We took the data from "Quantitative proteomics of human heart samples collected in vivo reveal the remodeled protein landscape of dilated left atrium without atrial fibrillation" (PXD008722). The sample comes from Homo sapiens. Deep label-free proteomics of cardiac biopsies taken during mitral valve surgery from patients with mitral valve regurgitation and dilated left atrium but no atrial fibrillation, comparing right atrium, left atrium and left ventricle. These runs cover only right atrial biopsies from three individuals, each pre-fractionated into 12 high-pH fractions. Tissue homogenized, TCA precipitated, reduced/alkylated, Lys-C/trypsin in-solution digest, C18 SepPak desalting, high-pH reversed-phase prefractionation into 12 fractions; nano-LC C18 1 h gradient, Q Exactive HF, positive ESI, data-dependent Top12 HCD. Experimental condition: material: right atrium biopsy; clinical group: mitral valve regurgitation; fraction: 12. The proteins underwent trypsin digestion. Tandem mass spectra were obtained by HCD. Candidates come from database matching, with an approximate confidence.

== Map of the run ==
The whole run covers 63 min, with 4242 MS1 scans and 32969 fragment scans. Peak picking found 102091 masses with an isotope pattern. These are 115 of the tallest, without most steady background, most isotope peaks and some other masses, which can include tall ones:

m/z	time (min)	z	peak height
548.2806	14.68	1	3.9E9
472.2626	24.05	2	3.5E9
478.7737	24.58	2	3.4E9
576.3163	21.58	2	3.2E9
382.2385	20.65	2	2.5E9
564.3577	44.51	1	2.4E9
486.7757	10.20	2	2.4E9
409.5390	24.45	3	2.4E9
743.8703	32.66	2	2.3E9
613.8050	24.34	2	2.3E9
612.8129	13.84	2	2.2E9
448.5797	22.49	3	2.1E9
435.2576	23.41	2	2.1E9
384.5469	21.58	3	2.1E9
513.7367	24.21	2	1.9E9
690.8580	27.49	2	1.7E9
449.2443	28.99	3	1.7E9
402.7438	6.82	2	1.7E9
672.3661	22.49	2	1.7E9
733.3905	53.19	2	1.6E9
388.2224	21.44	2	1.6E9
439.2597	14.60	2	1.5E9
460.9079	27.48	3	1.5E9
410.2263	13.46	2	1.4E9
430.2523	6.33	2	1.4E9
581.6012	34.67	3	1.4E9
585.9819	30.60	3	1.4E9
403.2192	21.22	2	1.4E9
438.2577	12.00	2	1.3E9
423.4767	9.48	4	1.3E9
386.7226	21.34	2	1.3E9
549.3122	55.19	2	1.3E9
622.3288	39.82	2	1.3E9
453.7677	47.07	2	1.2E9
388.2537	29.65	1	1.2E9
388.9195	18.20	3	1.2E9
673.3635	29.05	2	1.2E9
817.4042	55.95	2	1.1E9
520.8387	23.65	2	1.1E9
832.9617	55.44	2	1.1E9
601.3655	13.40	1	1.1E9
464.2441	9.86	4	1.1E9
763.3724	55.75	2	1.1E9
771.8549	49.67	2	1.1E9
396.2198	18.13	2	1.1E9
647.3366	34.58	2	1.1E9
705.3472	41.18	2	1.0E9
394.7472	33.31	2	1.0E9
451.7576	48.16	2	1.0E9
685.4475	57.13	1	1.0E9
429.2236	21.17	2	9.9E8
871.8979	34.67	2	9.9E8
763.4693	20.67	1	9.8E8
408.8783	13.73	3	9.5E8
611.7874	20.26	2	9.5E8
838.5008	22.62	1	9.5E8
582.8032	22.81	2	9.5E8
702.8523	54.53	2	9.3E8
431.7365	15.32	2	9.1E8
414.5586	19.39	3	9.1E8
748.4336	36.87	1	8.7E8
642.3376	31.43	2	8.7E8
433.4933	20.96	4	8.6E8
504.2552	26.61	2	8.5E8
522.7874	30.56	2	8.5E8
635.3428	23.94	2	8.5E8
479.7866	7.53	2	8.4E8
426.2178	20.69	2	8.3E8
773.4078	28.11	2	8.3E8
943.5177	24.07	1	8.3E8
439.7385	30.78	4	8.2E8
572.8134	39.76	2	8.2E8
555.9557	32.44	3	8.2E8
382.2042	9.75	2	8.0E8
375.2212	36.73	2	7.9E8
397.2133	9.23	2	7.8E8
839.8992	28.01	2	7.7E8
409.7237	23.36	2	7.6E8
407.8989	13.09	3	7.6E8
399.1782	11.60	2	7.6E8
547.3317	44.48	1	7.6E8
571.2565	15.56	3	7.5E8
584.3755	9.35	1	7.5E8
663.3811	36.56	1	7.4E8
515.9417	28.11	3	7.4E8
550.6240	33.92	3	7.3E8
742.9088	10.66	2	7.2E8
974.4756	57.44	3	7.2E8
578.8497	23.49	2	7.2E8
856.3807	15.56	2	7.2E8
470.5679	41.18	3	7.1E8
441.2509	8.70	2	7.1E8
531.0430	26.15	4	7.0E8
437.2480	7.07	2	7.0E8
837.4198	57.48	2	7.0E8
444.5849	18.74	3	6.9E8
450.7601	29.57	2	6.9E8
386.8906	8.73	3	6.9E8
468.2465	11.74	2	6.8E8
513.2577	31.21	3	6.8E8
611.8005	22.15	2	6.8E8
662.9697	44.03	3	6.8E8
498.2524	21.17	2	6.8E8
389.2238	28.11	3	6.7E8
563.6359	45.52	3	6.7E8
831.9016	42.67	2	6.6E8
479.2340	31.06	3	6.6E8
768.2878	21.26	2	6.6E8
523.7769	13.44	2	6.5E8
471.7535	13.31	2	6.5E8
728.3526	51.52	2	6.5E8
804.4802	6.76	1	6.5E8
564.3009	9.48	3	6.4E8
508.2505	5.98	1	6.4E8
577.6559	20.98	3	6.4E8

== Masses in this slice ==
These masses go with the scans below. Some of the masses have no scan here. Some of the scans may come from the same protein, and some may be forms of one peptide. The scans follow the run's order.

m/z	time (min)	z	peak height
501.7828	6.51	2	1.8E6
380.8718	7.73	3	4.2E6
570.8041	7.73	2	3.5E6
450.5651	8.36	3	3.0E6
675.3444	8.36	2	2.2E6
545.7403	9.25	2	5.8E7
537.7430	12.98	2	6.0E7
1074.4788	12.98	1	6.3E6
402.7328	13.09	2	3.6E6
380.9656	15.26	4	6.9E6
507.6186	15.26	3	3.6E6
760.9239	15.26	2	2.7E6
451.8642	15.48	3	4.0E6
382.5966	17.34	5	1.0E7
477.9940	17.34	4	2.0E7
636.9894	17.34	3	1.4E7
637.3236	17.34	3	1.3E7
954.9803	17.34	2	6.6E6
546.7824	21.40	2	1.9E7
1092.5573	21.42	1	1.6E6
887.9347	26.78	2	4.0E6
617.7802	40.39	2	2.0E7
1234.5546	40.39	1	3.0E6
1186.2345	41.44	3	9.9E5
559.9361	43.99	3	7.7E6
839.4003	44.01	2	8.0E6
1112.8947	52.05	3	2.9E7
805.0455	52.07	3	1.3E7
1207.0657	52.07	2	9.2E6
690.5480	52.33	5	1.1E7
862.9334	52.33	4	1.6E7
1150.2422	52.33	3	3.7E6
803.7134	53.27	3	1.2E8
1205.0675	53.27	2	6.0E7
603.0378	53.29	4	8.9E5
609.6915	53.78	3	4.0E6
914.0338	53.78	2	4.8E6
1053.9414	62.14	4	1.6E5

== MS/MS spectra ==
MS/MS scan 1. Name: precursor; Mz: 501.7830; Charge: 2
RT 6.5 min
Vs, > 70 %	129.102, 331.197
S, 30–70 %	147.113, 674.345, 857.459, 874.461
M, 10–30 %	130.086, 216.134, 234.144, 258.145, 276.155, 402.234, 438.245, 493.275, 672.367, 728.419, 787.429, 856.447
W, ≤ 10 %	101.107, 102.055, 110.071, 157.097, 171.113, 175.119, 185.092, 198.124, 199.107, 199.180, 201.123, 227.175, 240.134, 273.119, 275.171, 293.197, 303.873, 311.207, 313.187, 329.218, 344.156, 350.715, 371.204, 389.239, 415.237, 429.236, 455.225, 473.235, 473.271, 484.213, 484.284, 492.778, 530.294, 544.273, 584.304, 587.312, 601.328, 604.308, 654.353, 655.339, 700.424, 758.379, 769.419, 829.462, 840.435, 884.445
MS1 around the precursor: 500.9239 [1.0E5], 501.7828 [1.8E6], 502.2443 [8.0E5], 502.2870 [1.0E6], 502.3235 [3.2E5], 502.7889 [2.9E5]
Ions assigned:
y1 147.113
y2 234.144
y3 331.197
y4 402.234
y5 473.271
y6 587.312
y7 674.345
y8 787.429
y9 874.461
b2 216.134
b3 329.218
b5 530.294
b6 601.328
b7 672.367
b8 769.419
b9 856.447
y1-18 129.102
y1-17 130.086
y3-18 313.187
b2-18 198.124
b2-17 199.107
b3-18 311.207
b6-17 584.304
b7-18 654.353
b7-17 655.339
a1 101.107
precursor-18(2+) 492.778
internal PS-28 157.097
internal PS 185.092
internal SI 201.123
internal AAP 240.134
internal SNA 273.119
internal SNAA 344.156
Assignment: KSISNAAPSK
Estimated probability: 0.99
Protein: Caveolae-associated protein 4 (CAVIN4, Q5BKX8)

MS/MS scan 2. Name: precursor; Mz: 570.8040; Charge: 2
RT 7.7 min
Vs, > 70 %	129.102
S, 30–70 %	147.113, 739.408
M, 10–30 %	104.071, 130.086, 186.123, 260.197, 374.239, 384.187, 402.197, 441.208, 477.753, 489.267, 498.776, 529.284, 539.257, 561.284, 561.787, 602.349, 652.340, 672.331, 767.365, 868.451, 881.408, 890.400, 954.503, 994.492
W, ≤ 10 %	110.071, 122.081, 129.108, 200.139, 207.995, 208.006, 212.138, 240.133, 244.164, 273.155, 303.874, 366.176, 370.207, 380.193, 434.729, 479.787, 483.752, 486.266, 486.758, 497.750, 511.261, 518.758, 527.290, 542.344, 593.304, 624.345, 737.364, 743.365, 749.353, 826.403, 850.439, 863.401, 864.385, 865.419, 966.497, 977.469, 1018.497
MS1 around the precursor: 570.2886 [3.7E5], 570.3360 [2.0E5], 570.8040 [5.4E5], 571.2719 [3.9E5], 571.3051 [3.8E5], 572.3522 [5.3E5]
Ions assigned:
y1 147.113
y2 260.197
y3 374.239
y4 489.267
y5 602.349
y6 739.408
y6(2+) 370.207
y7 868.451
y7(2+) 434.729
y8(2+) 498.776
y9(2+) 527.290
b3 273.155
b4 402.197
b5 539.257
b6 652.340
b7 767.365
b7(2+) 384.187
b8 881.408
b8(2+) 441.208
b9 994.492
b9(2+) 497.750
y1-18 129.102
y1-17 130.086
y7-18 850.439
b7-18 749.353
b8-18 863.401
b8-17 864.385
b9-17 977.469
a5 511.261
a6 624.345
a9 966.497
internal GK 186.123
internal HID 366.176
internal EHI 380.193
Imm-H 110.071
Assignment: SGKEHIDNIK
Estimated probability: 0.99
Protein: Caveolae-associated protein 4 (CAVIN4, Q5BKX8)

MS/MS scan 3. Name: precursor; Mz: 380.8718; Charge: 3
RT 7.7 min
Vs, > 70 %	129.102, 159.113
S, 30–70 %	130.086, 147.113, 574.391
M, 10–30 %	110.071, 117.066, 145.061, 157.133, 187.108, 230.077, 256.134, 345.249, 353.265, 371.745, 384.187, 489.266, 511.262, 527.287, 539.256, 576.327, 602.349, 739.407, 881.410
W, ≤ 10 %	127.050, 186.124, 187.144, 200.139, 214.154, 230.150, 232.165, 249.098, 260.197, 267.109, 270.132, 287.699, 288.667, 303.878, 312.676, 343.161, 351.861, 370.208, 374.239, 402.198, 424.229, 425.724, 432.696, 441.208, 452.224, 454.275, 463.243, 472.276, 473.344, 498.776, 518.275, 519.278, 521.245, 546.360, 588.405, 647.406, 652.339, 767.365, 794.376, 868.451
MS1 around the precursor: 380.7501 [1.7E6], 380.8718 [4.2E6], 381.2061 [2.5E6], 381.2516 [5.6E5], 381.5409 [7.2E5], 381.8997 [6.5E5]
The same neutral mass as scan 2, in a different charge state and at about the same time. Recurring here: scan 2's y3, y4, y5, y6, y6(2+), y7, y8(2+) and y9(2+).
Ions assigned:
y1 147.113
y2 260.197
y3 374.239
y4 489.266
y5 602.349
y6 739.407
y6(2+) 370.208
y7 868.451
y8(2+) 498.776
y9(2+) 527.287
y9(3+) 351.861
b2 145.061
b4 402.198
b5 539.256
b5(2+) 270.132
b6 652.339
b7 767.365
b7(2+) 384.187
b8 881.410
b8(2+) 441.208
y1-18 129.102
y1-17 130.086
y7-18(2+) 425.724
b2-18 127.050
b5-18 521.245
b8-17(2+) 432.696
a2 117.066
a5 511.262
internal GK 186.124
internal DN 230.077
internal EH-18 249.098
internal EH 267.109
internal IDN 343.161
internal GKEH 452.224
Imm-H 110.071
Assignment: SGKEHIDNIK
Estimated probability: 0.99
Protein: Caveolae-associated protein 4 (CAVIN4, Q5BKX8)

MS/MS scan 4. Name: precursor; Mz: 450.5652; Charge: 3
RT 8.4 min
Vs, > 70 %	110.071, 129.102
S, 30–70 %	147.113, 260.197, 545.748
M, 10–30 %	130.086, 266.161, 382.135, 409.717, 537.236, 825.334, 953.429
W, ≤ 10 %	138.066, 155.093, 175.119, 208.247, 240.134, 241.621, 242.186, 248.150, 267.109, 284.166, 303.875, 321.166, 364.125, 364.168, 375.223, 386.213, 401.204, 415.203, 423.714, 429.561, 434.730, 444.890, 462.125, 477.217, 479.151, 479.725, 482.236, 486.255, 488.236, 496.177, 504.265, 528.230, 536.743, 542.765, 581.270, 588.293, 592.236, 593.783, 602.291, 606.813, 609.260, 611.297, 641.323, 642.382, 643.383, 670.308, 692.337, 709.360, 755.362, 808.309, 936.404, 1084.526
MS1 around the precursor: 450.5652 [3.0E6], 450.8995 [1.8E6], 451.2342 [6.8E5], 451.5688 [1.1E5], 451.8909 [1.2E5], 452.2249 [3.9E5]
Ions assigned:
y1 147.113
y2 260.197
y3 375.223
y4 504.265
y5 641.323
y5(2+) 321.166
y6 755.362
y7(2+) 434.730
y9 1084.526
y9(2+) 542.765
y10(2+) 606.813
b2 266.161
b4 482.236
b4(2+) 241.621
b6 709.360
b7(2+) 423.714
b8(2+) 488.236
b9(2+) 545.748
b10(2+) 602.291
y1-18 129.102
y1-17 130.086
y2-18 242.186
y4-18 486.255
b2-18 248.150
b6-17 692.337
b7-17(2+) 415.203
b8-17(2+) 479.725
b9-18(2+) 536.743
b9-17(2+) 537.236
b10-17(2+) 593.783
precursor-17(3+) 444.890
internal HE 267.109
internal HEN(+0.98)-18 364.125
internal HEN(+0.98) 382.135
internal NHEN(+0.98) 496.177
Imm-H 110.071
Assignment: HKTDLNHEN(+0.98)LK
Estimated probability: 0.99
Protein: Creatine kinase M-type (CKM, P06732)

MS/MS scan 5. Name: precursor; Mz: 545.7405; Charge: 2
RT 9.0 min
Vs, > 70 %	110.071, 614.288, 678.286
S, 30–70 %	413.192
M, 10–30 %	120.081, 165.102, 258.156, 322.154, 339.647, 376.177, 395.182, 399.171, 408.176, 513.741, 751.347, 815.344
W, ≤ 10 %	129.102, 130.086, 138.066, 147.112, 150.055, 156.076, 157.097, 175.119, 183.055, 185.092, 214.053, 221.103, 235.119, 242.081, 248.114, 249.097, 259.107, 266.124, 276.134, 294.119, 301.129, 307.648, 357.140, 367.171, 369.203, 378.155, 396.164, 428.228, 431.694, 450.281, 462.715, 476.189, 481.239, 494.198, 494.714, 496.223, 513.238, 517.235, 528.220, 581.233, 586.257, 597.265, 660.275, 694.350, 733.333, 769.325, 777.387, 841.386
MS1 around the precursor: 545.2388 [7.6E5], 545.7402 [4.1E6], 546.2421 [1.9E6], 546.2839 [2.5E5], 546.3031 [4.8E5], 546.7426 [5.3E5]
Ions assigned:
y1 175.119
y2 322.154
y5 581.233
y6 678.286
y6(2+) 339.647
y7 815.344
y7(2+) 408.176
b2 276.134
b3 413.192
b7 769.325
y2-64 258.156
y5-64 517.235
y6-64 614.288
y6-18 660.275
y6-64(2+) 307.648
y7-64 751.347
y7-64(2+) 376.177
y7-18(2+) 399.171
b2-17 259.107
b3-18 395.182
b3-17 396.164
precursor-64(2+) 513.741
internal HP 235.119
internal QH 266.124
internal PGSD 357.140
Imm-H 110.071
Imm-F 120.081
Assignment: FQHPGSDM(+15.99)R
Estimated probability: 0.99
Protein: Caveolae-associated protein 2 (CAVIN2, O95810)

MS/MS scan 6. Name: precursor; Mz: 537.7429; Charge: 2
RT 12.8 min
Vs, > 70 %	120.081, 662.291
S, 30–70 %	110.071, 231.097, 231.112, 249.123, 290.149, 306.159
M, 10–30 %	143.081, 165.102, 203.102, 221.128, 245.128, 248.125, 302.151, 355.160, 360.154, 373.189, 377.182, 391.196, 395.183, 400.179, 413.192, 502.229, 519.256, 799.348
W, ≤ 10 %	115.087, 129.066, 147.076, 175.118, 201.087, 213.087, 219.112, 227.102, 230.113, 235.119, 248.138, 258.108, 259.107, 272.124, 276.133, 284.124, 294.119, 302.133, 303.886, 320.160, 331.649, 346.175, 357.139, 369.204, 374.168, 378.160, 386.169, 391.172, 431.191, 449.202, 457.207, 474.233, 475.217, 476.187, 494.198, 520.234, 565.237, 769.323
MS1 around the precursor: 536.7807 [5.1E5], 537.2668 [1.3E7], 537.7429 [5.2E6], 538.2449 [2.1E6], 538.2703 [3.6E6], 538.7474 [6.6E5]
Relative to scan 5, this peptide measures about 16.00 Da lighter. Recurring here: scan 5's b2, b3, b7 and y1. Moved by the same mass, divided by the ion's charge: that scan's y2 to 306.159, y5 to 565.237, y6 to 662.291, y6(2+) to 331.649, y7 to 799.348.
Ions assigned:
y1 175.118
y2 306.159
y5 565.237
y6 662.291
y6(2+) 331.649
y7 799.348
y7(2+) 400.179
b2 276.133
b3 413.192
b7 769.323
y7-18(2+) 391.172
b2-17 259.107
b3-18 395.183
a2 248.138
internal HP 235.119
internal PGSD 357.139
Imm-H 110.071
Imm-F 120.081
Assignment: FQHPGSDMR
Estimated probability: 0.99
Protein: Caveolae-associated protein 2 (CAVIN2, O95810)

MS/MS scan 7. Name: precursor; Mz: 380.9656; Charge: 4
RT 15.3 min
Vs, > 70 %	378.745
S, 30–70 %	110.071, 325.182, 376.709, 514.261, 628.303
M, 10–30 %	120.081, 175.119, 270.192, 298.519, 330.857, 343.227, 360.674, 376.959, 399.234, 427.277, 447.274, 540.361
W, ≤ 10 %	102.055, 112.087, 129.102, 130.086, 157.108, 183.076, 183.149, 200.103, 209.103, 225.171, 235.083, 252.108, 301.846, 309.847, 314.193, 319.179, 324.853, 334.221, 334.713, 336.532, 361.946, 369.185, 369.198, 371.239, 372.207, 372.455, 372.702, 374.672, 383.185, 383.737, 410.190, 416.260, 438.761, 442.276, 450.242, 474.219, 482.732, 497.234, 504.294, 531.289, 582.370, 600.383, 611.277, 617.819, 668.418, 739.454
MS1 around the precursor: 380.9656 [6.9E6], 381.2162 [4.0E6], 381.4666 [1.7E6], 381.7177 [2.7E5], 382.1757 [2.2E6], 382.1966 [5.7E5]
Ions assigned:
y1 175.119
y5(2+) 343.227
y6(2+) 378.745
y7(2+) 447.274
y7(3+) 298.519
y8(2+) 504.294
y8(3+) 336.532
b2 270.192
b3 399.234
b4 514.261
b5 628.303
b6(2+) 383.185
b8(2+) 482.732
y1-18 157.108
y2-17 314.193
y3-17 427.277
y4-17 540.361
y5-17 668.418
y5-17(2+) 334.713
y6-17 739.454
y7-17(2+) 438.761
y10-17(2+) 617.819
b4-17 497.234
b5-17 611.277
b6-17(2+) 374.672
b7-17(2+) 410.190
b8-17(2+) 474.219
a3 371.239
precursor-17(4+) 376.709
internal AQ 200.103
internal HA 209.103
internal NH 252.108
internal HAQL 450.242
Imm-E 102.055
Imm-H 110.071
Imm-R-17 112.087
precursor-17(4+) isotope 376.959
Assignment: RLEN(+0.98)NHAQLLRR
Estimated probability: 0.95
Protein: Caveolae-associated protein 2 (CAVIN2, O95810)

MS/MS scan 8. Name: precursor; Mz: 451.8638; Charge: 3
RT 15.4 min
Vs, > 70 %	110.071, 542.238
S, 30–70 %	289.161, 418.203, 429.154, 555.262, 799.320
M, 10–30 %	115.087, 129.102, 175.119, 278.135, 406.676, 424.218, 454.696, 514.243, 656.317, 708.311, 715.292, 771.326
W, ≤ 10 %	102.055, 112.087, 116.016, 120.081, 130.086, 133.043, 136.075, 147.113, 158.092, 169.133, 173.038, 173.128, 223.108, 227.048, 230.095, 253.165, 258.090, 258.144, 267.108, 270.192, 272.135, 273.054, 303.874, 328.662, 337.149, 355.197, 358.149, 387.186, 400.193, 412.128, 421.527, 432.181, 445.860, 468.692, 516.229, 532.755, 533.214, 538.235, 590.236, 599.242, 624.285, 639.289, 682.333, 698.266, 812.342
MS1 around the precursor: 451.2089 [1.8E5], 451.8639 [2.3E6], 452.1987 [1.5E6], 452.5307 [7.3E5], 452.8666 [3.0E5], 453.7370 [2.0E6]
Ions assigned:
y1 175.119
y2 289.161
y3 418.203
y4 555.262
y4(2+) 278.135
y5 715.292
y5(2+) 358.149
y6 812.342
y6(2+) 406.676
b2 273.054
b3 429.154
b4 542.238
b5 639.289
b6 799.320
b7(2+) 468.692
b8(2+) 533.214
b9(2+) 590.236
y1-17 158.092
y2-17 272.135
y3-18 400.193
y4-17 538.235
y5-17 698.266
y8-17(2+) 532.755
b3-17 412.128
a1 116.016
a4 514.243
a6 771.326
precursor-18(3+) 445.860
internal PC(+57.02)-28 230.095
internal PC(+57.02) 258.090
internal HE 267.108
internal RL 270.192
Imm-E 102.055
Imm-H 110.071
Imm-R-17 112.087
Imm-C(cam) 133.043
Assignment: C(+39.99)ERLPC(+57.02)HENR
Estimated probability: 0.75
Protein: Isoform C of Fibulin-1 (FBLN1, P23142-4), if the peptide is right

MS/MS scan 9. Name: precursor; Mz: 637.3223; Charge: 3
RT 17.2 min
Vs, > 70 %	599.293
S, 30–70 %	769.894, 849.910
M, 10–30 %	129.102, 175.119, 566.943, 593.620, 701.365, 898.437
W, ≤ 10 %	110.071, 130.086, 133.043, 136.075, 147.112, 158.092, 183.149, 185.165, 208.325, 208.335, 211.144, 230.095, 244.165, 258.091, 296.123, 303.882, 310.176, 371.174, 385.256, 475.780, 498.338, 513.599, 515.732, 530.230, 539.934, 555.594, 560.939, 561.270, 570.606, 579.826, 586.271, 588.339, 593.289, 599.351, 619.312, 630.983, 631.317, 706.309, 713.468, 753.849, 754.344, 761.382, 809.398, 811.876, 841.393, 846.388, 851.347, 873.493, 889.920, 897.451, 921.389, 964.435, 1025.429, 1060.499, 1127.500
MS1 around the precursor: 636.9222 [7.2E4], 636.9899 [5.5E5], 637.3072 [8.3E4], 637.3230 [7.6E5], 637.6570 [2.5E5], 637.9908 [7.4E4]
Ions assigned:
y1 175.119
y3 385.256
y4 498.338
y6 713.468
y7 873.493
y9(2+) 579.826
y11(2+) 701.365
y12(2+) 769.894
y12(3+) 513.599
y13(2+) 849.910
y13(3+) 566.943
y14(2+) 898.437
y14(3+) 599.293
b2 211.144
b3 371.174
b11(2+) 706.309
y1-17 158.092
y12-17(2+) 761.382
y13-17(2+) 841.393
y14-17(2+) 889.920
b12-18(2+) 753.849
b12-17(2+) 754.344
a2 183.149
precursor-18(3+) 630.983
precursor-17(3+) 631.317
internal PC(+57.02)-28 230.095
internal PC(+57.02) 258.091
Imm-H 110.071
Imm-C(cam) 133.043
Assignment: LPC(+57.02)HENREC(+57.02)SKLPLR isolated at M+1
Estimated probability: 0.99
Protein: Isoform C of Fibulin-1 (FBLN1, P23142-4)

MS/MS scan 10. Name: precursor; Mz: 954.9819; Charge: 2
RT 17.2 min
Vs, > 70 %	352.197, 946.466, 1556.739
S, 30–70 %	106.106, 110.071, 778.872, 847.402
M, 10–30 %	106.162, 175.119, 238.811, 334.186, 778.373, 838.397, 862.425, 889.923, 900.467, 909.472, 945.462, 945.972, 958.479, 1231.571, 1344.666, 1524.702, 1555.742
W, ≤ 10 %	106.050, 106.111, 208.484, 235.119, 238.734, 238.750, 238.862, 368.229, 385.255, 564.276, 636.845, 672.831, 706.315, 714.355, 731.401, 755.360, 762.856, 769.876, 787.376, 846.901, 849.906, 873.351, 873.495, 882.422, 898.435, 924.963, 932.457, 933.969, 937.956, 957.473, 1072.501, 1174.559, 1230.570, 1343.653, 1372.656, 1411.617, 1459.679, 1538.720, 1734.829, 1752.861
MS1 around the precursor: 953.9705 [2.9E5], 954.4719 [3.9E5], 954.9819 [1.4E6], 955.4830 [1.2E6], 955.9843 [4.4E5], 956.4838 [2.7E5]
Ions assigned:
y1 175.119
y3 385.255
y7 873.495
y10(2+) 636.845
y13(2+) 849.906
y14(2+) 898.435
b11 1411.617
b11(2+) 706.315
b12 1524.702
b12(2+) 762.856
b14 1734.829
y3-17 368.229
y14-17(2+) 889.923
precursor-18(2+) 945.972
precursor-17(2+) 946.466
Imm-H 110.071
Assignment: LPC(+57.02)HENREC(+57.02)SKLPLR
Estimated probability: 0.99
Protein: Isoform C of Fibulin-1 (FBLN1, P23142-4)

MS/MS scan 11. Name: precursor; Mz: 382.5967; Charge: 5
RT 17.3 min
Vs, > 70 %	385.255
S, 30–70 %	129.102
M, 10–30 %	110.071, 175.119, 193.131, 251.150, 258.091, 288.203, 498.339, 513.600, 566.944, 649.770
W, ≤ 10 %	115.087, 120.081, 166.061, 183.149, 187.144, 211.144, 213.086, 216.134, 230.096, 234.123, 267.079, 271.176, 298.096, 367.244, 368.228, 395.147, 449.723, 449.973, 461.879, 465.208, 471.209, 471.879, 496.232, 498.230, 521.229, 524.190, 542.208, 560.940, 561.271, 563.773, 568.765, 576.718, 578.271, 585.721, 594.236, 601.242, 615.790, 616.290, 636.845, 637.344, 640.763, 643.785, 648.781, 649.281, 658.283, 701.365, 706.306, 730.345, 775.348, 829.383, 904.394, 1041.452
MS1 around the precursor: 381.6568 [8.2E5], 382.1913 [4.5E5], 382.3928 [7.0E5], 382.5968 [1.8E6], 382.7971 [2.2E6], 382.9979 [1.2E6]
The same neutral mass as scan 10, in a different charge state and at about the same time. The peaks in common include that scan's b11(2+), y1, y3 and y10(2+).
Ions assigned:
y1 175.119
y2 288.203
y3 385.255
y3(2+) 193.131
y4 498.339
y10(2+) 636.845
y11(2+) 701.365
y12(3+) 513.600
y13(3+) 566.944
b2 211.144
b11(2+) 706.306
b11(3+) 471.209
y2-17 271.176
y3-18 367.244
y3-17 368.228
a2 183.149
internal SK 216.134
internal PC(+57.02)-28 230.096
internal PC(+57.02) 258.091
internal C(+57.02)H 298.096
internal PC(+57.02)H 395.147
internal PC(+57.02)HE 524.190
Imm-H 110.071
y10(2+) isotope 637.344
Assignment: LPC(+57.02)HENREC(+57.02)SKLPLR
Estimated probability: 0.99
Protein: Isoform C of Fibulin-1 (FBLN1, P23142-4)

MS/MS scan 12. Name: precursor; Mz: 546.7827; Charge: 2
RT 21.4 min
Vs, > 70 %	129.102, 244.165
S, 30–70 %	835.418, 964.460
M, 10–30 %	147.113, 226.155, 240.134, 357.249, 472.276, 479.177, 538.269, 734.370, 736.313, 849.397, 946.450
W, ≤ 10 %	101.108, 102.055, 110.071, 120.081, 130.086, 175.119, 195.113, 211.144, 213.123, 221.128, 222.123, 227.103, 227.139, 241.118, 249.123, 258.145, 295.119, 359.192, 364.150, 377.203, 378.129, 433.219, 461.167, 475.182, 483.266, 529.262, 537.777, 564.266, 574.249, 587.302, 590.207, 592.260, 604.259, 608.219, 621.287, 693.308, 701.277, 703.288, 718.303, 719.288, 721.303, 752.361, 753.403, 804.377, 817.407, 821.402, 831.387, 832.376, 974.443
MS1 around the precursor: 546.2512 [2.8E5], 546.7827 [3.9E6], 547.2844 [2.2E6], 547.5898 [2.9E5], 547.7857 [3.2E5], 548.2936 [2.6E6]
Ions assigned:
y1 147.113
y2 244.165
y3 357.249
y4 472.276
y5 587.302
y6 734.370
y7 835.418
y8 964.460
b2 258.145
b3 359.192
b5 621.287
b6 736.313
b7 849.397
b8 946.450
y1-18 129.102
y1-17 130.086
y2-18 226.155
y2-17 227.139
y7-18 817.407
b2-18 240.134
b2-17 241.118
b5-17 604.259
b6-18 718.303
b6-17 719.288
b7-18 831.387
b7-17 832.376
a1 101.108
a7 821.402
precursor-18(2+) 537.777
precursor-17(2+) 538.269
internal LP 211.144
internal TF-28 221.128
internal TF 249.123
internal TFD 364.150
internal FDD 378.129
internal TFDD 479.177
Imm-E 102.055
Imm-F 120.081
Assignment: KETFDDLPK
Estimated probability: 0.99
Protein: Ras-related protein Rab-12 (RAB12, Q6IQ22)

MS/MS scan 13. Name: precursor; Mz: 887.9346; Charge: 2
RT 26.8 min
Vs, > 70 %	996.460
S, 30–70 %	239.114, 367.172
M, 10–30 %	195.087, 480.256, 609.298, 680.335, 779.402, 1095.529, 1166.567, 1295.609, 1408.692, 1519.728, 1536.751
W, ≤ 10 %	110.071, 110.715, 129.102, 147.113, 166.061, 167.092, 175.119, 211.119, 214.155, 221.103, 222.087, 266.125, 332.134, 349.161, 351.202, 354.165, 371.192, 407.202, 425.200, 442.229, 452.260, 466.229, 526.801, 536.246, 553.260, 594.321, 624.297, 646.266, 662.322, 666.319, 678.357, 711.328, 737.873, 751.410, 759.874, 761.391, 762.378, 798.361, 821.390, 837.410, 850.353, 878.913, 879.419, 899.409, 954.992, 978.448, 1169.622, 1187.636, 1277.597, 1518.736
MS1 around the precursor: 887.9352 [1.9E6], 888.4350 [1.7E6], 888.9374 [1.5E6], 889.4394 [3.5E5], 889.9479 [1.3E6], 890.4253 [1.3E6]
Ions assigned:
y1 147.113
y3 351.202
y4 466.229
y5 553.260
y6 624.297
y7 711.328
y8 798.361
y9 899.409
y10 996.460
y11 1095.529
y12 1166.567
y13 1295.609
y14 1408.692
y15 1536.751
y16(2+) 837.410
b2 239.114
b3 367.172
b4 480.256
b5 609.298
b6 680.335
b7 779.402
y1-18 129.102
y10-18 978.448
y13-18 1277.597
y15-18 1518.736
y15-17 1519.728
y15-18(2+) 759.874
b2-18 221.103
b3-18 349.161
b6-18 662.322
b7-18 761.391
b7-17 762.378
a2 211.119
a4 452.260
a7 751.410
precursor-17(2+) 879.419
internal HQ 266.125
internal QIE 371.192
internal QIEA 442.229
Imm-H 110.071
Assignment: THQIEAVPTSSASDGFK
Estimated probability: 0.99
Protein: Sterol carrier protein 2 (SCP2, P22307)

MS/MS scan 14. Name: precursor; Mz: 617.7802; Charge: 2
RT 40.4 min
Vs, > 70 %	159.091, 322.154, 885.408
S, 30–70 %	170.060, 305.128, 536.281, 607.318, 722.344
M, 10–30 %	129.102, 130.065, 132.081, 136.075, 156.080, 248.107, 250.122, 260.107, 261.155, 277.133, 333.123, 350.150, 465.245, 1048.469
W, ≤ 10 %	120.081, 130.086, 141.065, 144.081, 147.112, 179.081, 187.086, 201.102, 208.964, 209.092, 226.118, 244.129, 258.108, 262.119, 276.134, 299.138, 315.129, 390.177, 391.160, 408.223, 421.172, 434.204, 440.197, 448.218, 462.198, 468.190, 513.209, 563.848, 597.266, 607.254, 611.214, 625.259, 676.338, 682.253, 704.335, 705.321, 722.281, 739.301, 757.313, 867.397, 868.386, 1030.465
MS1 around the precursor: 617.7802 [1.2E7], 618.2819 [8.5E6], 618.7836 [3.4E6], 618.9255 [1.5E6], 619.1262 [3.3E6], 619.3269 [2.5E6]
Ions assigned:
y1 147.112
y2 261.155
y3 408.223
y4 465.245
y5 536.281
y6 607.318
y7 722.344
y8 885.408
y9 1048.469
b2 350.150
b3 513.209
y1-18 129.102
y1-17 130.086
y2-17 244.129
y4-17 448.218
y7-17 705.321
y8-17 868.386
b4-17 611.214
b5-17 682.253
a2 322.154
internal N(+0.98)AA 258.108
internal FN 262.119
internal AGF 276.134
internal N(+0.98)AAG 315.129
internal AGFN 390.177
internal YN(+0.98)AA 421.172
Imm-F 120.081
Imm-Y 136.075
Imm-W 159.091
Assignment: WYYN(+0.98)AAGFNK
Estimated probability: 0.99
Protein: Cytochrome b-c1 complex subunit 7 (UQCRB, P14927)

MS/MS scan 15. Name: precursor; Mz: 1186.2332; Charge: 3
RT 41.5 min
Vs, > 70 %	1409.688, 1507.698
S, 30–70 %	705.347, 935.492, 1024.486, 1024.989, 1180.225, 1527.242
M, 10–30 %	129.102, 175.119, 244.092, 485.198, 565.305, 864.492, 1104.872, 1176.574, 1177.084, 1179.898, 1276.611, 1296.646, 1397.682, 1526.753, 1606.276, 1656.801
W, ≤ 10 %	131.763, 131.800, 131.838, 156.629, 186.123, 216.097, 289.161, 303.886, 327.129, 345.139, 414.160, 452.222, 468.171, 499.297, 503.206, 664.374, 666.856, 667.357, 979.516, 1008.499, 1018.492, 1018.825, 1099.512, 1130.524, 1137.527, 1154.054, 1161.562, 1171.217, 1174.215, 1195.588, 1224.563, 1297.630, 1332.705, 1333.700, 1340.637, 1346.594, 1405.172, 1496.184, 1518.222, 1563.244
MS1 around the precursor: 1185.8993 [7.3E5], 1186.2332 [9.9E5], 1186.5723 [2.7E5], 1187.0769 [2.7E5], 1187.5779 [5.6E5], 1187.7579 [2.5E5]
Ions assigned:
y1 175.119
y2 289.161
y3 452.222
y4 565.305
y5 664.374
y7 864.492
y8 979.516
y10 1195.588
y11 1296.646
y12 1397.682
y19(2+) 1099.512
y22(2+) 1276.611
y24(2+) 1405.172
y26(2+) 1527.242
y28(2+) 1606.276
y29(2+) 1656.801
b2 244.092
b3 345.139
b5 503.206
b20(2+) 1130.524
b22(2+) 1224.563
b24(2+) 1346.594
b27(2+) 1496.184
y26-18(2+) 1518.222
b3-18 327.129
b4-18 414.160
b5-18 485.198
b12-18 1340.637
a2 216.097
precursor-18(3+) 1179.898
precursor-17(3+) 1180.225
Assignment: NETSAPFKERPTPSLN(+0.98)NNC(+57.02)TTSEDSLVLYNR isolated at M+1
Estimated probability: 0.35
Could also be: NETSAPFKERPTPSLNN(+0.98)NC(+57.02)TTSEDSLVLYNR isolated at M+1 [0.35]; NETSAPFKERPTPSLNNN(+0.98)C(+57.02)TTSEDSLVLYNR isolated at M+1 [0.20]
Protein: Bifunctional glutamate/proline--tRNA ligase (EPRS1, P07814)

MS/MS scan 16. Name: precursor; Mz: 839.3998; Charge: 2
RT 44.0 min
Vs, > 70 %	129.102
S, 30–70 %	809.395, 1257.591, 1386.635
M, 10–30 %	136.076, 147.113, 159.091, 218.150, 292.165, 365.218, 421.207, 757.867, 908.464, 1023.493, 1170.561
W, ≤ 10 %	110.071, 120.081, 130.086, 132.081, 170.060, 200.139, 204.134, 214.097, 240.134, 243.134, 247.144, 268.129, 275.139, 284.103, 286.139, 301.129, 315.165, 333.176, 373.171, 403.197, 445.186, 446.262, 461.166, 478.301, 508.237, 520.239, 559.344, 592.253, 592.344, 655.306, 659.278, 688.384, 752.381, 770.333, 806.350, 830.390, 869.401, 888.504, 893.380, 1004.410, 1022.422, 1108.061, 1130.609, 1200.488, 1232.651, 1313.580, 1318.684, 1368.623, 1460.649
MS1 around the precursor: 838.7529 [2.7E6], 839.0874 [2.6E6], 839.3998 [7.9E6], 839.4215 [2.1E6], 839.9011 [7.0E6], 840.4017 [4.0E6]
Ions assigned:
y1 147.113
y2 218.150
y3 365.218
y4 478.301
y5 592.344
y6 752.381
y7 809.395
y8 908.464
y9 1023.493
y10 1170.561
y11 1257.591
y12 1386.635
y13(2+) 757.867
b2 292.165
b3 421.207
b4 508.237
b5 655.306
b6 770.333
b7 869.401
b10 1200.488
b11 1313.580
b12 1460.649
y1-18 129.102
y1-17 130.086
y2-18 200.139
y12-18 1368.623
b2-17 275.139
b3-18 403.197
precursor-18(2+) 830.390
internal GC(+57.02)NL 445.186
Imm-F 120.081
Imm-Y 136.076
Assignment: YKESFDVGC(+57.02)NLFAK
Estimated probability: 0.99
Protein: Chloride intracellular channel protein 2 (CLIC2, O15247)

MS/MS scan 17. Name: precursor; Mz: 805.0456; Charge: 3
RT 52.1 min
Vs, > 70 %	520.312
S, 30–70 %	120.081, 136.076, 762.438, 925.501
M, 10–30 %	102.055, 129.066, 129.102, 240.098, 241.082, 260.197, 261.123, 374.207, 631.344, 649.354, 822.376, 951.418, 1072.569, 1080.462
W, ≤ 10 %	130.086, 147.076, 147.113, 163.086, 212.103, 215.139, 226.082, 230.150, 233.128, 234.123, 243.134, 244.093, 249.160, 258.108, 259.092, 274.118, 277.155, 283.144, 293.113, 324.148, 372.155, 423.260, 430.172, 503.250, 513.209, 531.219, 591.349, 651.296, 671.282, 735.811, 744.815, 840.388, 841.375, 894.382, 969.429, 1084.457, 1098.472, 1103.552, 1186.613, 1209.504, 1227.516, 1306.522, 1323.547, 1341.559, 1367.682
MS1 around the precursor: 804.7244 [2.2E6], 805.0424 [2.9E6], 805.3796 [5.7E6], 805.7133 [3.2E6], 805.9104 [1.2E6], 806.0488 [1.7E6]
Ions assigned:
y1 147.113
y2 260.197
y3 423.260
y4 520.312
y5 649.354
y6 762.438
y7 925.501
y8 1072.569
y9 1186.613
b2 258.108
b6 840.388
b7 969.429
b8 1098.472
b9 1227.516
b10 1341.559
b10(2+) 671.282
b11(2+) 744.815
y1-18 129.102
y1-17 130.086
y5-18 631.344
b2-18 240.098
b2-17 241.082
b3-18 430.172
b4-18 531.219
b6-18 822.376
b7-18 951.418
b8-18 1080.462
b9-18 1209.504
b10-18 1323.547
b11-18(2+) 735.811
a1 102.055
internal LE-28 215.139
internal EN-18 226.082
internal TK 230.150
internal PY-28 233.128
internal LE 243.134
internal EN 244.093
internal YL-28 249.160
internal EE 259.092
internal PY 261.123
internal YL 277.155
internal YE 293.113
internal PYL 374.207
internal YLEP 503.250
Imm-F 120.081
Imm-Y 136.076
Assignment: EQW(+3.99)TKYEEENFYLEPYLK
Estimated probability: 0.90
Protein: Cytochrome b-c1 complex subunit 7 (UQCRB, P14927)

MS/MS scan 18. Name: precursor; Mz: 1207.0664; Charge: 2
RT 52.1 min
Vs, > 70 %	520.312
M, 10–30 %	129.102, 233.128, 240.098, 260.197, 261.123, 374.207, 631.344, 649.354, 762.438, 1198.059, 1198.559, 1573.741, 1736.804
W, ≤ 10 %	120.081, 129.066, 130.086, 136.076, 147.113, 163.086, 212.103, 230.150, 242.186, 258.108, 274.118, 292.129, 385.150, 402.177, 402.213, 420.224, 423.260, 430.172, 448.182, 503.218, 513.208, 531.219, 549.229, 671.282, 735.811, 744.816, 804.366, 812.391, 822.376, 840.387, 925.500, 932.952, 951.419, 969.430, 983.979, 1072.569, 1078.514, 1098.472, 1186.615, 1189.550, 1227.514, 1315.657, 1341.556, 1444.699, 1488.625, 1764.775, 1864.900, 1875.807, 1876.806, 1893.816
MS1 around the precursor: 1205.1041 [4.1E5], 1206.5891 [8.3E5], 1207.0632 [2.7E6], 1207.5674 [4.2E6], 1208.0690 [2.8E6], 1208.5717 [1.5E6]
The same neutral mass as scan 17, at another charge and at about the same time. Shared peaks include scan 17's y2, y3, y4, y5, y6, y7, y8 and y9.
Ions assigned:
y1 147.113
y2 260.197
y3 423.260
y4 520.312
y5 649.354
y6 762.438
y7 925.500
y8 1072.569
y9 1186.615
y10 1315.657
y11 1444.699
y12 1573.741
y13 1736.804
y14 1864.900
y14(2+) 932.952
y16(2+) 1078.514
b2 258.108
b3 448.182
b4 549.229
b6 840.387
b7 969.430
b8 1098.472
b9 1227.514
b10 1341.556
b10(2+) 671.282
b11 1488.625
b11(2+) 744.816
b13 1764.775
b14 1893.816
y1-18 129.102
y1-17 130.086
y2-18 242.186
y5-18 631.344
b2-18 240.098
b3-18 430.172
b4-18 531.219
b6-18 822.376
b7-18 951.419
b11-18(2+) 735.811
b14-18 1875.807
a6 812.391
precursor-18(2+) 1198.059
precursor-17(2+) 1198.559
internal TK 230.150
internal PY-28 233.128
internal PY 261.123
internal W(+3.99)T-18 274.118
internal W(+3.99)T 292.129
internal PYL 374.207
internal W(+3.99)TK-18 402.213
internal W(+3.99)TK 420.224
Imm-F 120.081
Imm-Y 136.076
b14-18 isotope 1876.806
Assignment: EQW(+3.99)TKYEEENFYLEPYLK
Estimated probability: 0.90
Protein: Cytochrome b-c1 complex subunit 7 (UQCRB, P14927)

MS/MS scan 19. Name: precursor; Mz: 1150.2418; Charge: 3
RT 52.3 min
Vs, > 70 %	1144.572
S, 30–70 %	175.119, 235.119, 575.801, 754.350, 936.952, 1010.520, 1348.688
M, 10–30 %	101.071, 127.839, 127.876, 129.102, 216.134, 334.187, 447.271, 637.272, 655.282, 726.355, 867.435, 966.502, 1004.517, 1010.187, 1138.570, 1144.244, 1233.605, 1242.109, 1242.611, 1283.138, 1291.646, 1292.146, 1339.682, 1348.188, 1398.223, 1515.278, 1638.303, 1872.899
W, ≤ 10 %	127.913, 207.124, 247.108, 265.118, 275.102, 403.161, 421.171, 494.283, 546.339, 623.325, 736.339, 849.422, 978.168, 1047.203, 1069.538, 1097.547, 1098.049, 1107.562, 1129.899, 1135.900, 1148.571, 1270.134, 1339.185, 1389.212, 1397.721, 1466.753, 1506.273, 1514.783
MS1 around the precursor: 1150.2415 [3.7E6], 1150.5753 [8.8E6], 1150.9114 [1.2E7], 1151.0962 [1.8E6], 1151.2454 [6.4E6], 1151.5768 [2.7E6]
Ions assigned:
y1 175.119
y3 494.283
y4 623.325
y8(2+) 575.801
y18(2+) 1097.547
y21(2+) 1242.109
y22(2+) 1291.646
y23(2+) 1348.188
y24(2+) 1397.721
y26(2+) 1514.783
y26(3+) 1010.187
b3 421.171
b5 655.282
b6 754.350
b7 867.435
b8 966.502
y21-17(2+) 1233.605
y22-17(2+) 1283.138
y23-18(2+) 1339.185
y23-17(2+) 1339.682
y24-17(2+) 1389.212
y26-17(2+) 1506.273
b2-18 275.102
b3-18 403.161
b5-18 637.272
b6-18 736.339
b7-18 849.422
a2 265.118
a6 726.355
precursor-18(3+) 1144.244
precursor-17(3+) 1144.572
internal PH-28 207.124
internal PH 235.119
internal PHV 334.187
internal PHVI 447.271
internal PHVIV 546.339
Imm-Q 101.071
y18(2+) isotope 1098.049
y21(2+) isotope 1242.611
y22(2+) isotope 1292.146
y23(2+) isotope 1348.688
y24(2+) isotope 1398.223
y26(2+) isotope 1515.278
Assignment: EYQPHVIVSTTGPNPFTTLTDRELEEYRR
Estimated probability: 0.90
Protein: Alpha-adducin (ADD1, P35611)

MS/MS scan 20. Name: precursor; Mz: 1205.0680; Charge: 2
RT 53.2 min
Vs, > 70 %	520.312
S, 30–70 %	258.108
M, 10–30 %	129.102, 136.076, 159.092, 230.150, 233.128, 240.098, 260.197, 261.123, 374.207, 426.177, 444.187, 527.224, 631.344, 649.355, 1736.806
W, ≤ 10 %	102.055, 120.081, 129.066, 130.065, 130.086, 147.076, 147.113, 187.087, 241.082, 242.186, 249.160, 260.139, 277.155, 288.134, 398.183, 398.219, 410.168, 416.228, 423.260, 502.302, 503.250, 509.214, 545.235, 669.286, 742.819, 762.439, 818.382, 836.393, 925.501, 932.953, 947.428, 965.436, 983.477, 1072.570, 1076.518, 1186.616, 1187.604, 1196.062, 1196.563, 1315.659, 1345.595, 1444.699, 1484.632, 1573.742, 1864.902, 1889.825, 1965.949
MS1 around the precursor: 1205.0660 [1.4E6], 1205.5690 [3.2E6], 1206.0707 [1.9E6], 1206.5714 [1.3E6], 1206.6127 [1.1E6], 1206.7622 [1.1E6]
Relative to scan 17, the neutral mass is about 3.99 Da lighter. The peaks in common include that scan's y2, y3, y4, y5, y6, y7, y8 and y9. Shifted by that mass, divided by the ion's charge: that scan's b6 to 836.393, b7 to 965.436, b10(2+) to 669.286, b11(2+) to 742.819.
Ions assigned:
y1 147.113
y2 260.197
y3 423.260
y4 520.312
y5 649.355
y6 762.439
y7 925.501
y8 1072.570
y9 1186.616
y10 1315.659
y11 1444.699
y12 1573.742
y13 1736.806
y14 1864.902
y14(2+) 932.953
y15 1965.949
y15(2+) 983.477
y16(2+) 1076.518
b2 258.108
b3 444.187
b4 545.235
b6 836.393
b7 965.436
b10(2+) 669.286
b11 1484.632
b11(2+) 742.819
b14 1889.825
y1-18 129.102
y1-17 130.086
y2-18 242.186
y4-18 502.302
y5-18 631.344
b2-18 240.098
b2-17 241.082
b3-18 426.177
b4-18 527.224
b6-18 818.382
b7-18 947.428
a1 102.055
precursor-18(2+) 1196.062
precursor-17(2+) 1196.563
internal TK 230.150
internal PY-28 233.128
internal YL-28 249.160
internal WT-28 260.139
internal PY 261.123
internal YL 277.155
internal WT 288.134
internal PYL 374.207
internal WTK-18 398.219
internal WTK 416.228
internal YLEP 503.250
Imm-F 120.081
Imm-Y 136.076
Imm-W 159.092
Assignment: EQWTKYEEENFYLEPYLK
Estimated probability: 0.99
Protein: Cytochrome b-c1 complex subunit 7 (UQCRB, P14927)

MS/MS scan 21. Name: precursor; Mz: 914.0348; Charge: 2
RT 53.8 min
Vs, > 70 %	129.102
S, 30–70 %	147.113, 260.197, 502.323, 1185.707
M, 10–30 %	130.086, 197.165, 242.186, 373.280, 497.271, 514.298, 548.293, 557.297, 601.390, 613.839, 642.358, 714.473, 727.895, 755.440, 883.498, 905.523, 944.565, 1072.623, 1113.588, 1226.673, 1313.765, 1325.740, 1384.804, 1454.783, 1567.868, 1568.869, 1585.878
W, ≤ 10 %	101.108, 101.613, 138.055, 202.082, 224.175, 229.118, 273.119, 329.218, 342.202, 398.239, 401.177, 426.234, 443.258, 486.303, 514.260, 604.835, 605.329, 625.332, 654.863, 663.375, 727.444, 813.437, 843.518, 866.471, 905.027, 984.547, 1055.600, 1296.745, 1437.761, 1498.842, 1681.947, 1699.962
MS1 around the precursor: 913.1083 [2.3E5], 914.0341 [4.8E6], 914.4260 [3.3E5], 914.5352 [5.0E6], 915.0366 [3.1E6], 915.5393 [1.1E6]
Ions assigned:
y1 147.113
y2 260.197
y3 373.280
y4 502.323
y5 601.390
y6 714.473
y7 843.518
y8 944.565
y9 1072.623
y10 1185.707
y11 1313.765
y12 1384.804
y13 1498.842
y14 1585.878
b2 242.186
b3 329.218
b4 443.258
b5 514.298
b6 642.358
b7 755.440
b8 883.498
b9 984.547
b10 1113.588
b10(2+) 557.297
b11 1226.673
b11(2+) 613.839
b12 1325.740
b12(2+) 663.375
b13 1454.783
b13(2+) 727.895
b14 1567.868
y1-18 129.102
y1-17 130.086
y9-17 1055.600
y11-17 1296.745
y15-17 1681.947
b2-18 224.175
b4-17 426.234
b5-17 497.271
b6-17 625.332
b8-17 866.471
b10-18(2+) 548.293
b11-18(2+) 604.835
b11-17(2+) 605.329
b12-17(2+) 654.863
b13-17 1437.761
a1 101.108
a5 486.303
a7 727.444
precursor-18(2+) 905.027
precursor-17(2+) 905.523
internal SN 202.082
internal VE 229.118
internal SNA 273.119
internal ELV 342.202
internal SNAQ 401.177
b14 isotope 1568.869
Assignment: KISNAQLQTELVEILK
Estimated probability: 0.99
Protein: Cullin-5 (CUL5, Q93034)

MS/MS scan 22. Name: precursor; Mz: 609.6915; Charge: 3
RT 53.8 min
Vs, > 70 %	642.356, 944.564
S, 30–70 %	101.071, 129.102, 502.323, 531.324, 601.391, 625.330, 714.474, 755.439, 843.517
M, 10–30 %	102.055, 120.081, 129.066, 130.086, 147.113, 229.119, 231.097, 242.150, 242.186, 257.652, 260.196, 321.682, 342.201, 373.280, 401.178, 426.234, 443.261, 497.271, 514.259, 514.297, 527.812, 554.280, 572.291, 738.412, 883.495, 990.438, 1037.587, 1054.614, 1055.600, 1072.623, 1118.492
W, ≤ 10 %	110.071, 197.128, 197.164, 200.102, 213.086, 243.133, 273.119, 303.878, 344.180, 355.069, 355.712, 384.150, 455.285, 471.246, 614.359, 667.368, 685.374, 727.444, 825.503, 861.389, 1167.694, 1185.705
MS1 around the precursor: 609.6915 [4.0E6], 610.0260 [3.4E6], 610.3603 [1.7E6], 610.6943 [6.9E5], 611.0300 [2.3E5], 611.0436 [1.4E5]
The same neutral mass as scan 21, at another charge and at about the same time. Shared peaks include scan 21's y3, y4, y5, y6, y7, y8, y9 and y10.
Ions assigned:
y1 147.113
y2 260.196
y3 373.280
y4 502.323
y5 601.391
y6 714.474
y7 843.517
y8 944.564
y9 1072.623
y10 1185.705
b2 242.186
b4 443.261
b5 514.297
b5(2+) 257.652
b6 642.356
b6(2+) 321.682
b7 755.439
b8 883.495
y1-18 129.102
y1-17 130.086
y7-18 825.503
y9-18 1054.614
y9-17 1055.600
y9-18(2+) 527.812
y10-18 1167.694
b4-17 426.234
b5-17 497.271
b6-17 625.330
b7-17 738.412
a6 614.359
a7 727.444
internal AQ 200.102
internal TE-18 213.086
internal VE 229.119
internal TE 231.097
internal QL 242.150
internal EL 243.133
internal SNA 273.119
internal ELV 342.201
internal TEL 344.180
internal SNAQ 401.178
internal LVEI 455.285
internal ELVE 471.246
Imm-Q 101.071
Imm-E 102.055
Assignment: KISNAQLQTELVEILK
Estimated probability: 0.99
Protein: Cullin-5 (CUL5, Q93034)

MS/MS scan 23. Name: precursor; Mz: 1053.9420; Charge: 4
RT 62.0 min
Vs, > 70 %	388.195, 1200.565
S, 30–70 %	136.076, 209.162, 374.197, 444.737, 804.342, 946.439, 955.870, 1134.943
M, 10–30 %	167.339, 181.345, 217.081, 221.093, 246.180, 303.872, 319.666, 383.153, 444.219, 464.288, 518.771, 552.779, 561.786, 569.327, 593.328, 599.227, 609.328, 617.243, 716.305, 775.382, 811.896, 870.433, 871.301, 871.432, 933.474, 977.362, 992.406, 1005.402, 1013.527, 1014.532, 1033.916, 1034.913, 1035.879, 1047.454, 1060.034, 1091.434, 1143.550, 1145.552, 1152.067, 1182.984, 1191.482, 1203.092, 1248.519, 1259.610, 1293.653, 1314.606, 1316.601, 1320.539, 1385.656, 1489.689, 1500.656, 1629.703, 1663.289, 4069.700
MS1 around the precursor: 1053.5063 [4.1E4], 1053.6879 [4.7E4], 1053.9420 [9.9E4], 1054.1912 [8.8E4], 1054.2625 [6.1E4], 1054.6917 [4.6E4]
Ions assigned: -
Assignment: no peptide assigned

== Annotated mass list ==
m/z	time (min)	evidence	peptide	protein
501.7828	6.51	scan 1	KSISNAAPSK	CAVIN4
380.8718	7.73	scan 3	SGKEHIDNIK	CAVIN4
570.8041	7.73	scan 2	SGKEHIDNIK	CAVIN4
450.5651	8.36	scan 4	HKTDLNHEN(+0.98)LK	CKM
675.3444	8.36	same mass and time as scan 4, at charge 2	HKTDLNHEN(+0.98)LK	CKM
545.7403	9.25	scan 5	FQHPGSDM(+15.99)R	CAVIN2
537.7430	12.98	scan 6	FQHPGSDMR	CAVIN2
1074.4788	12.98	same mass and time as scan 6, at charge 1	FQHPGSDMR	CAVIN2
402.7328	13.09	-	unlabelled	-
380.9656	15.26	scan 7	RLEN(+0.98)NHAQLLRR	CAVIN2
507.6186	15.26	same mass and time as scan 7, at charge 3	RLEN(+0.98)NHAQLLRR	CAVIN2
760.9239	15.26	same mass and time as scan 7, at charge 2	RLEN(+0.98)NHAQLLRR	CAVIN2
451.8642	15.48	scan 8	C(+39.99)ERLPC(+57.02)HENR (uncertain)	FBLN1, if the peptide is right
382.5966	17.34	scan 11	LPC(+57.02)HENREC(+57.02)SKLPLR	FBLN1
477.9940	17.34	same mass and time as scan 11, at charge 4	LPC(+57.02)HENREC(+57.02)SKLPLR	FBLN1
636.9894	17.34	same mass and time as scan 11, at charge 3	LPC(+57.02)HENREC(+57.02)SKLPLR	FBLN1
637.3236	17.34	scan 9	LPC(+57.02)HENREC(+57.02)SKLPLR isolated at M+1	FBLN1
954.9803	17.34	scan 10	LPC(+57.02)HENREC(+57.02)SKLPLR	FBLN1
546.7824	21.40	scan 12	KETFDDLPK	RAB12
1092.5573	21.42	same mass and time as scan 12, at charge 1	KETFDDLPK	RAB12
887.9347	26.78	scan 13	THQIEAVPTSSASDGFK	SCP2
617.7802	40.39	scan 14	WYYN(+0.98)AAGFNK	UQCRB
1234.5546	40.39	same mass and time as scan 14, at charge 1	WYYN(+0.98)AAGFNK	UQCRB
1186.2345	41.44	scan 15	NETSAPFKERPTPSLN(+0.98)NNC(+57.02)TTSEDSLVLYNR isolated at M+1 (uncertain)	EPRS1
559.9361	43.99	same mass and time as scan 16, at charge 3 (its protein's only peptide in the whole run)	YKESFDVGC(+57.02)NLFAK	CLIC2 (rests on one peptide)
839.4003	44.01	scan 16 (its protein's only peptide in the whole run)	YKESFDVGC(+57.02)NLFAK	CLIC2 (rests on one peptide)
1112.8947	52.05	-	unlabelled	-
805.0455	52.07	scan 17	EQW(+3.99)TKYEEENFYLEPYLK	UQCRB
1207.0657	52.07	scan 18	EQW(+3.99)TKYEEENFYLEPYLK	UQCRB
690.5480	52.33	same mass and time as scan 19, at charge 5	EYQPHVIVSTTGPNPFTTLTDRELEEYRR	ADD1
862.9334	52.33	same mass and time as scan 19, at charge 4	EYQPHVIVSTTGPNPFTTLTDRELEEYRR	ADD1
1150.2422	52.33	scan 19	EYQPHVIVSTTGPNPFTTLTDRELEEYRR	ADD1
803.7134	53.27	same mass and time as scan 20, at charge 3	EQWTKYEEENFYLEPYLK	UQCRB
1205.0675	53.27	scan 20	EQWTKYEEENFYLEPYLK	UQCRB
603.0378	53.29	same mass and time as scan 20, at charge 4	EQWTKYEEENFYLEPYLK	UQCRB
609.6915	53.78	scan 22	KISNAQLQTELVEILK	CUL5
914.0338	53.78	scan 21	KISNAQLQTELVEILK	CUL5
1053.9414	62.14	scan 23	unlabelled	-

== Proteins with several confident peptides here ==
- Scans 1, 2 and 3: 2 peptides of Caveolae-associated protein 4 (CAVIN4, Q5BKX8). These scans cover residues 190-199 and 257-266 of its 364 residues.
- Scans 5, 6 and 7: 2 peptides of Caveolae-associated protein 2 (CAVIN2, O95810). These scans cover residues 11-19 and 141-152 of its 425 residues.
- Scans 14, 17, 18 and 20: 2 peptides of Cytochrome b-c1 complex subunit 7 (UQCRB, P14927). These scans cover residues 20-29 and 79-96 of its 111 residues.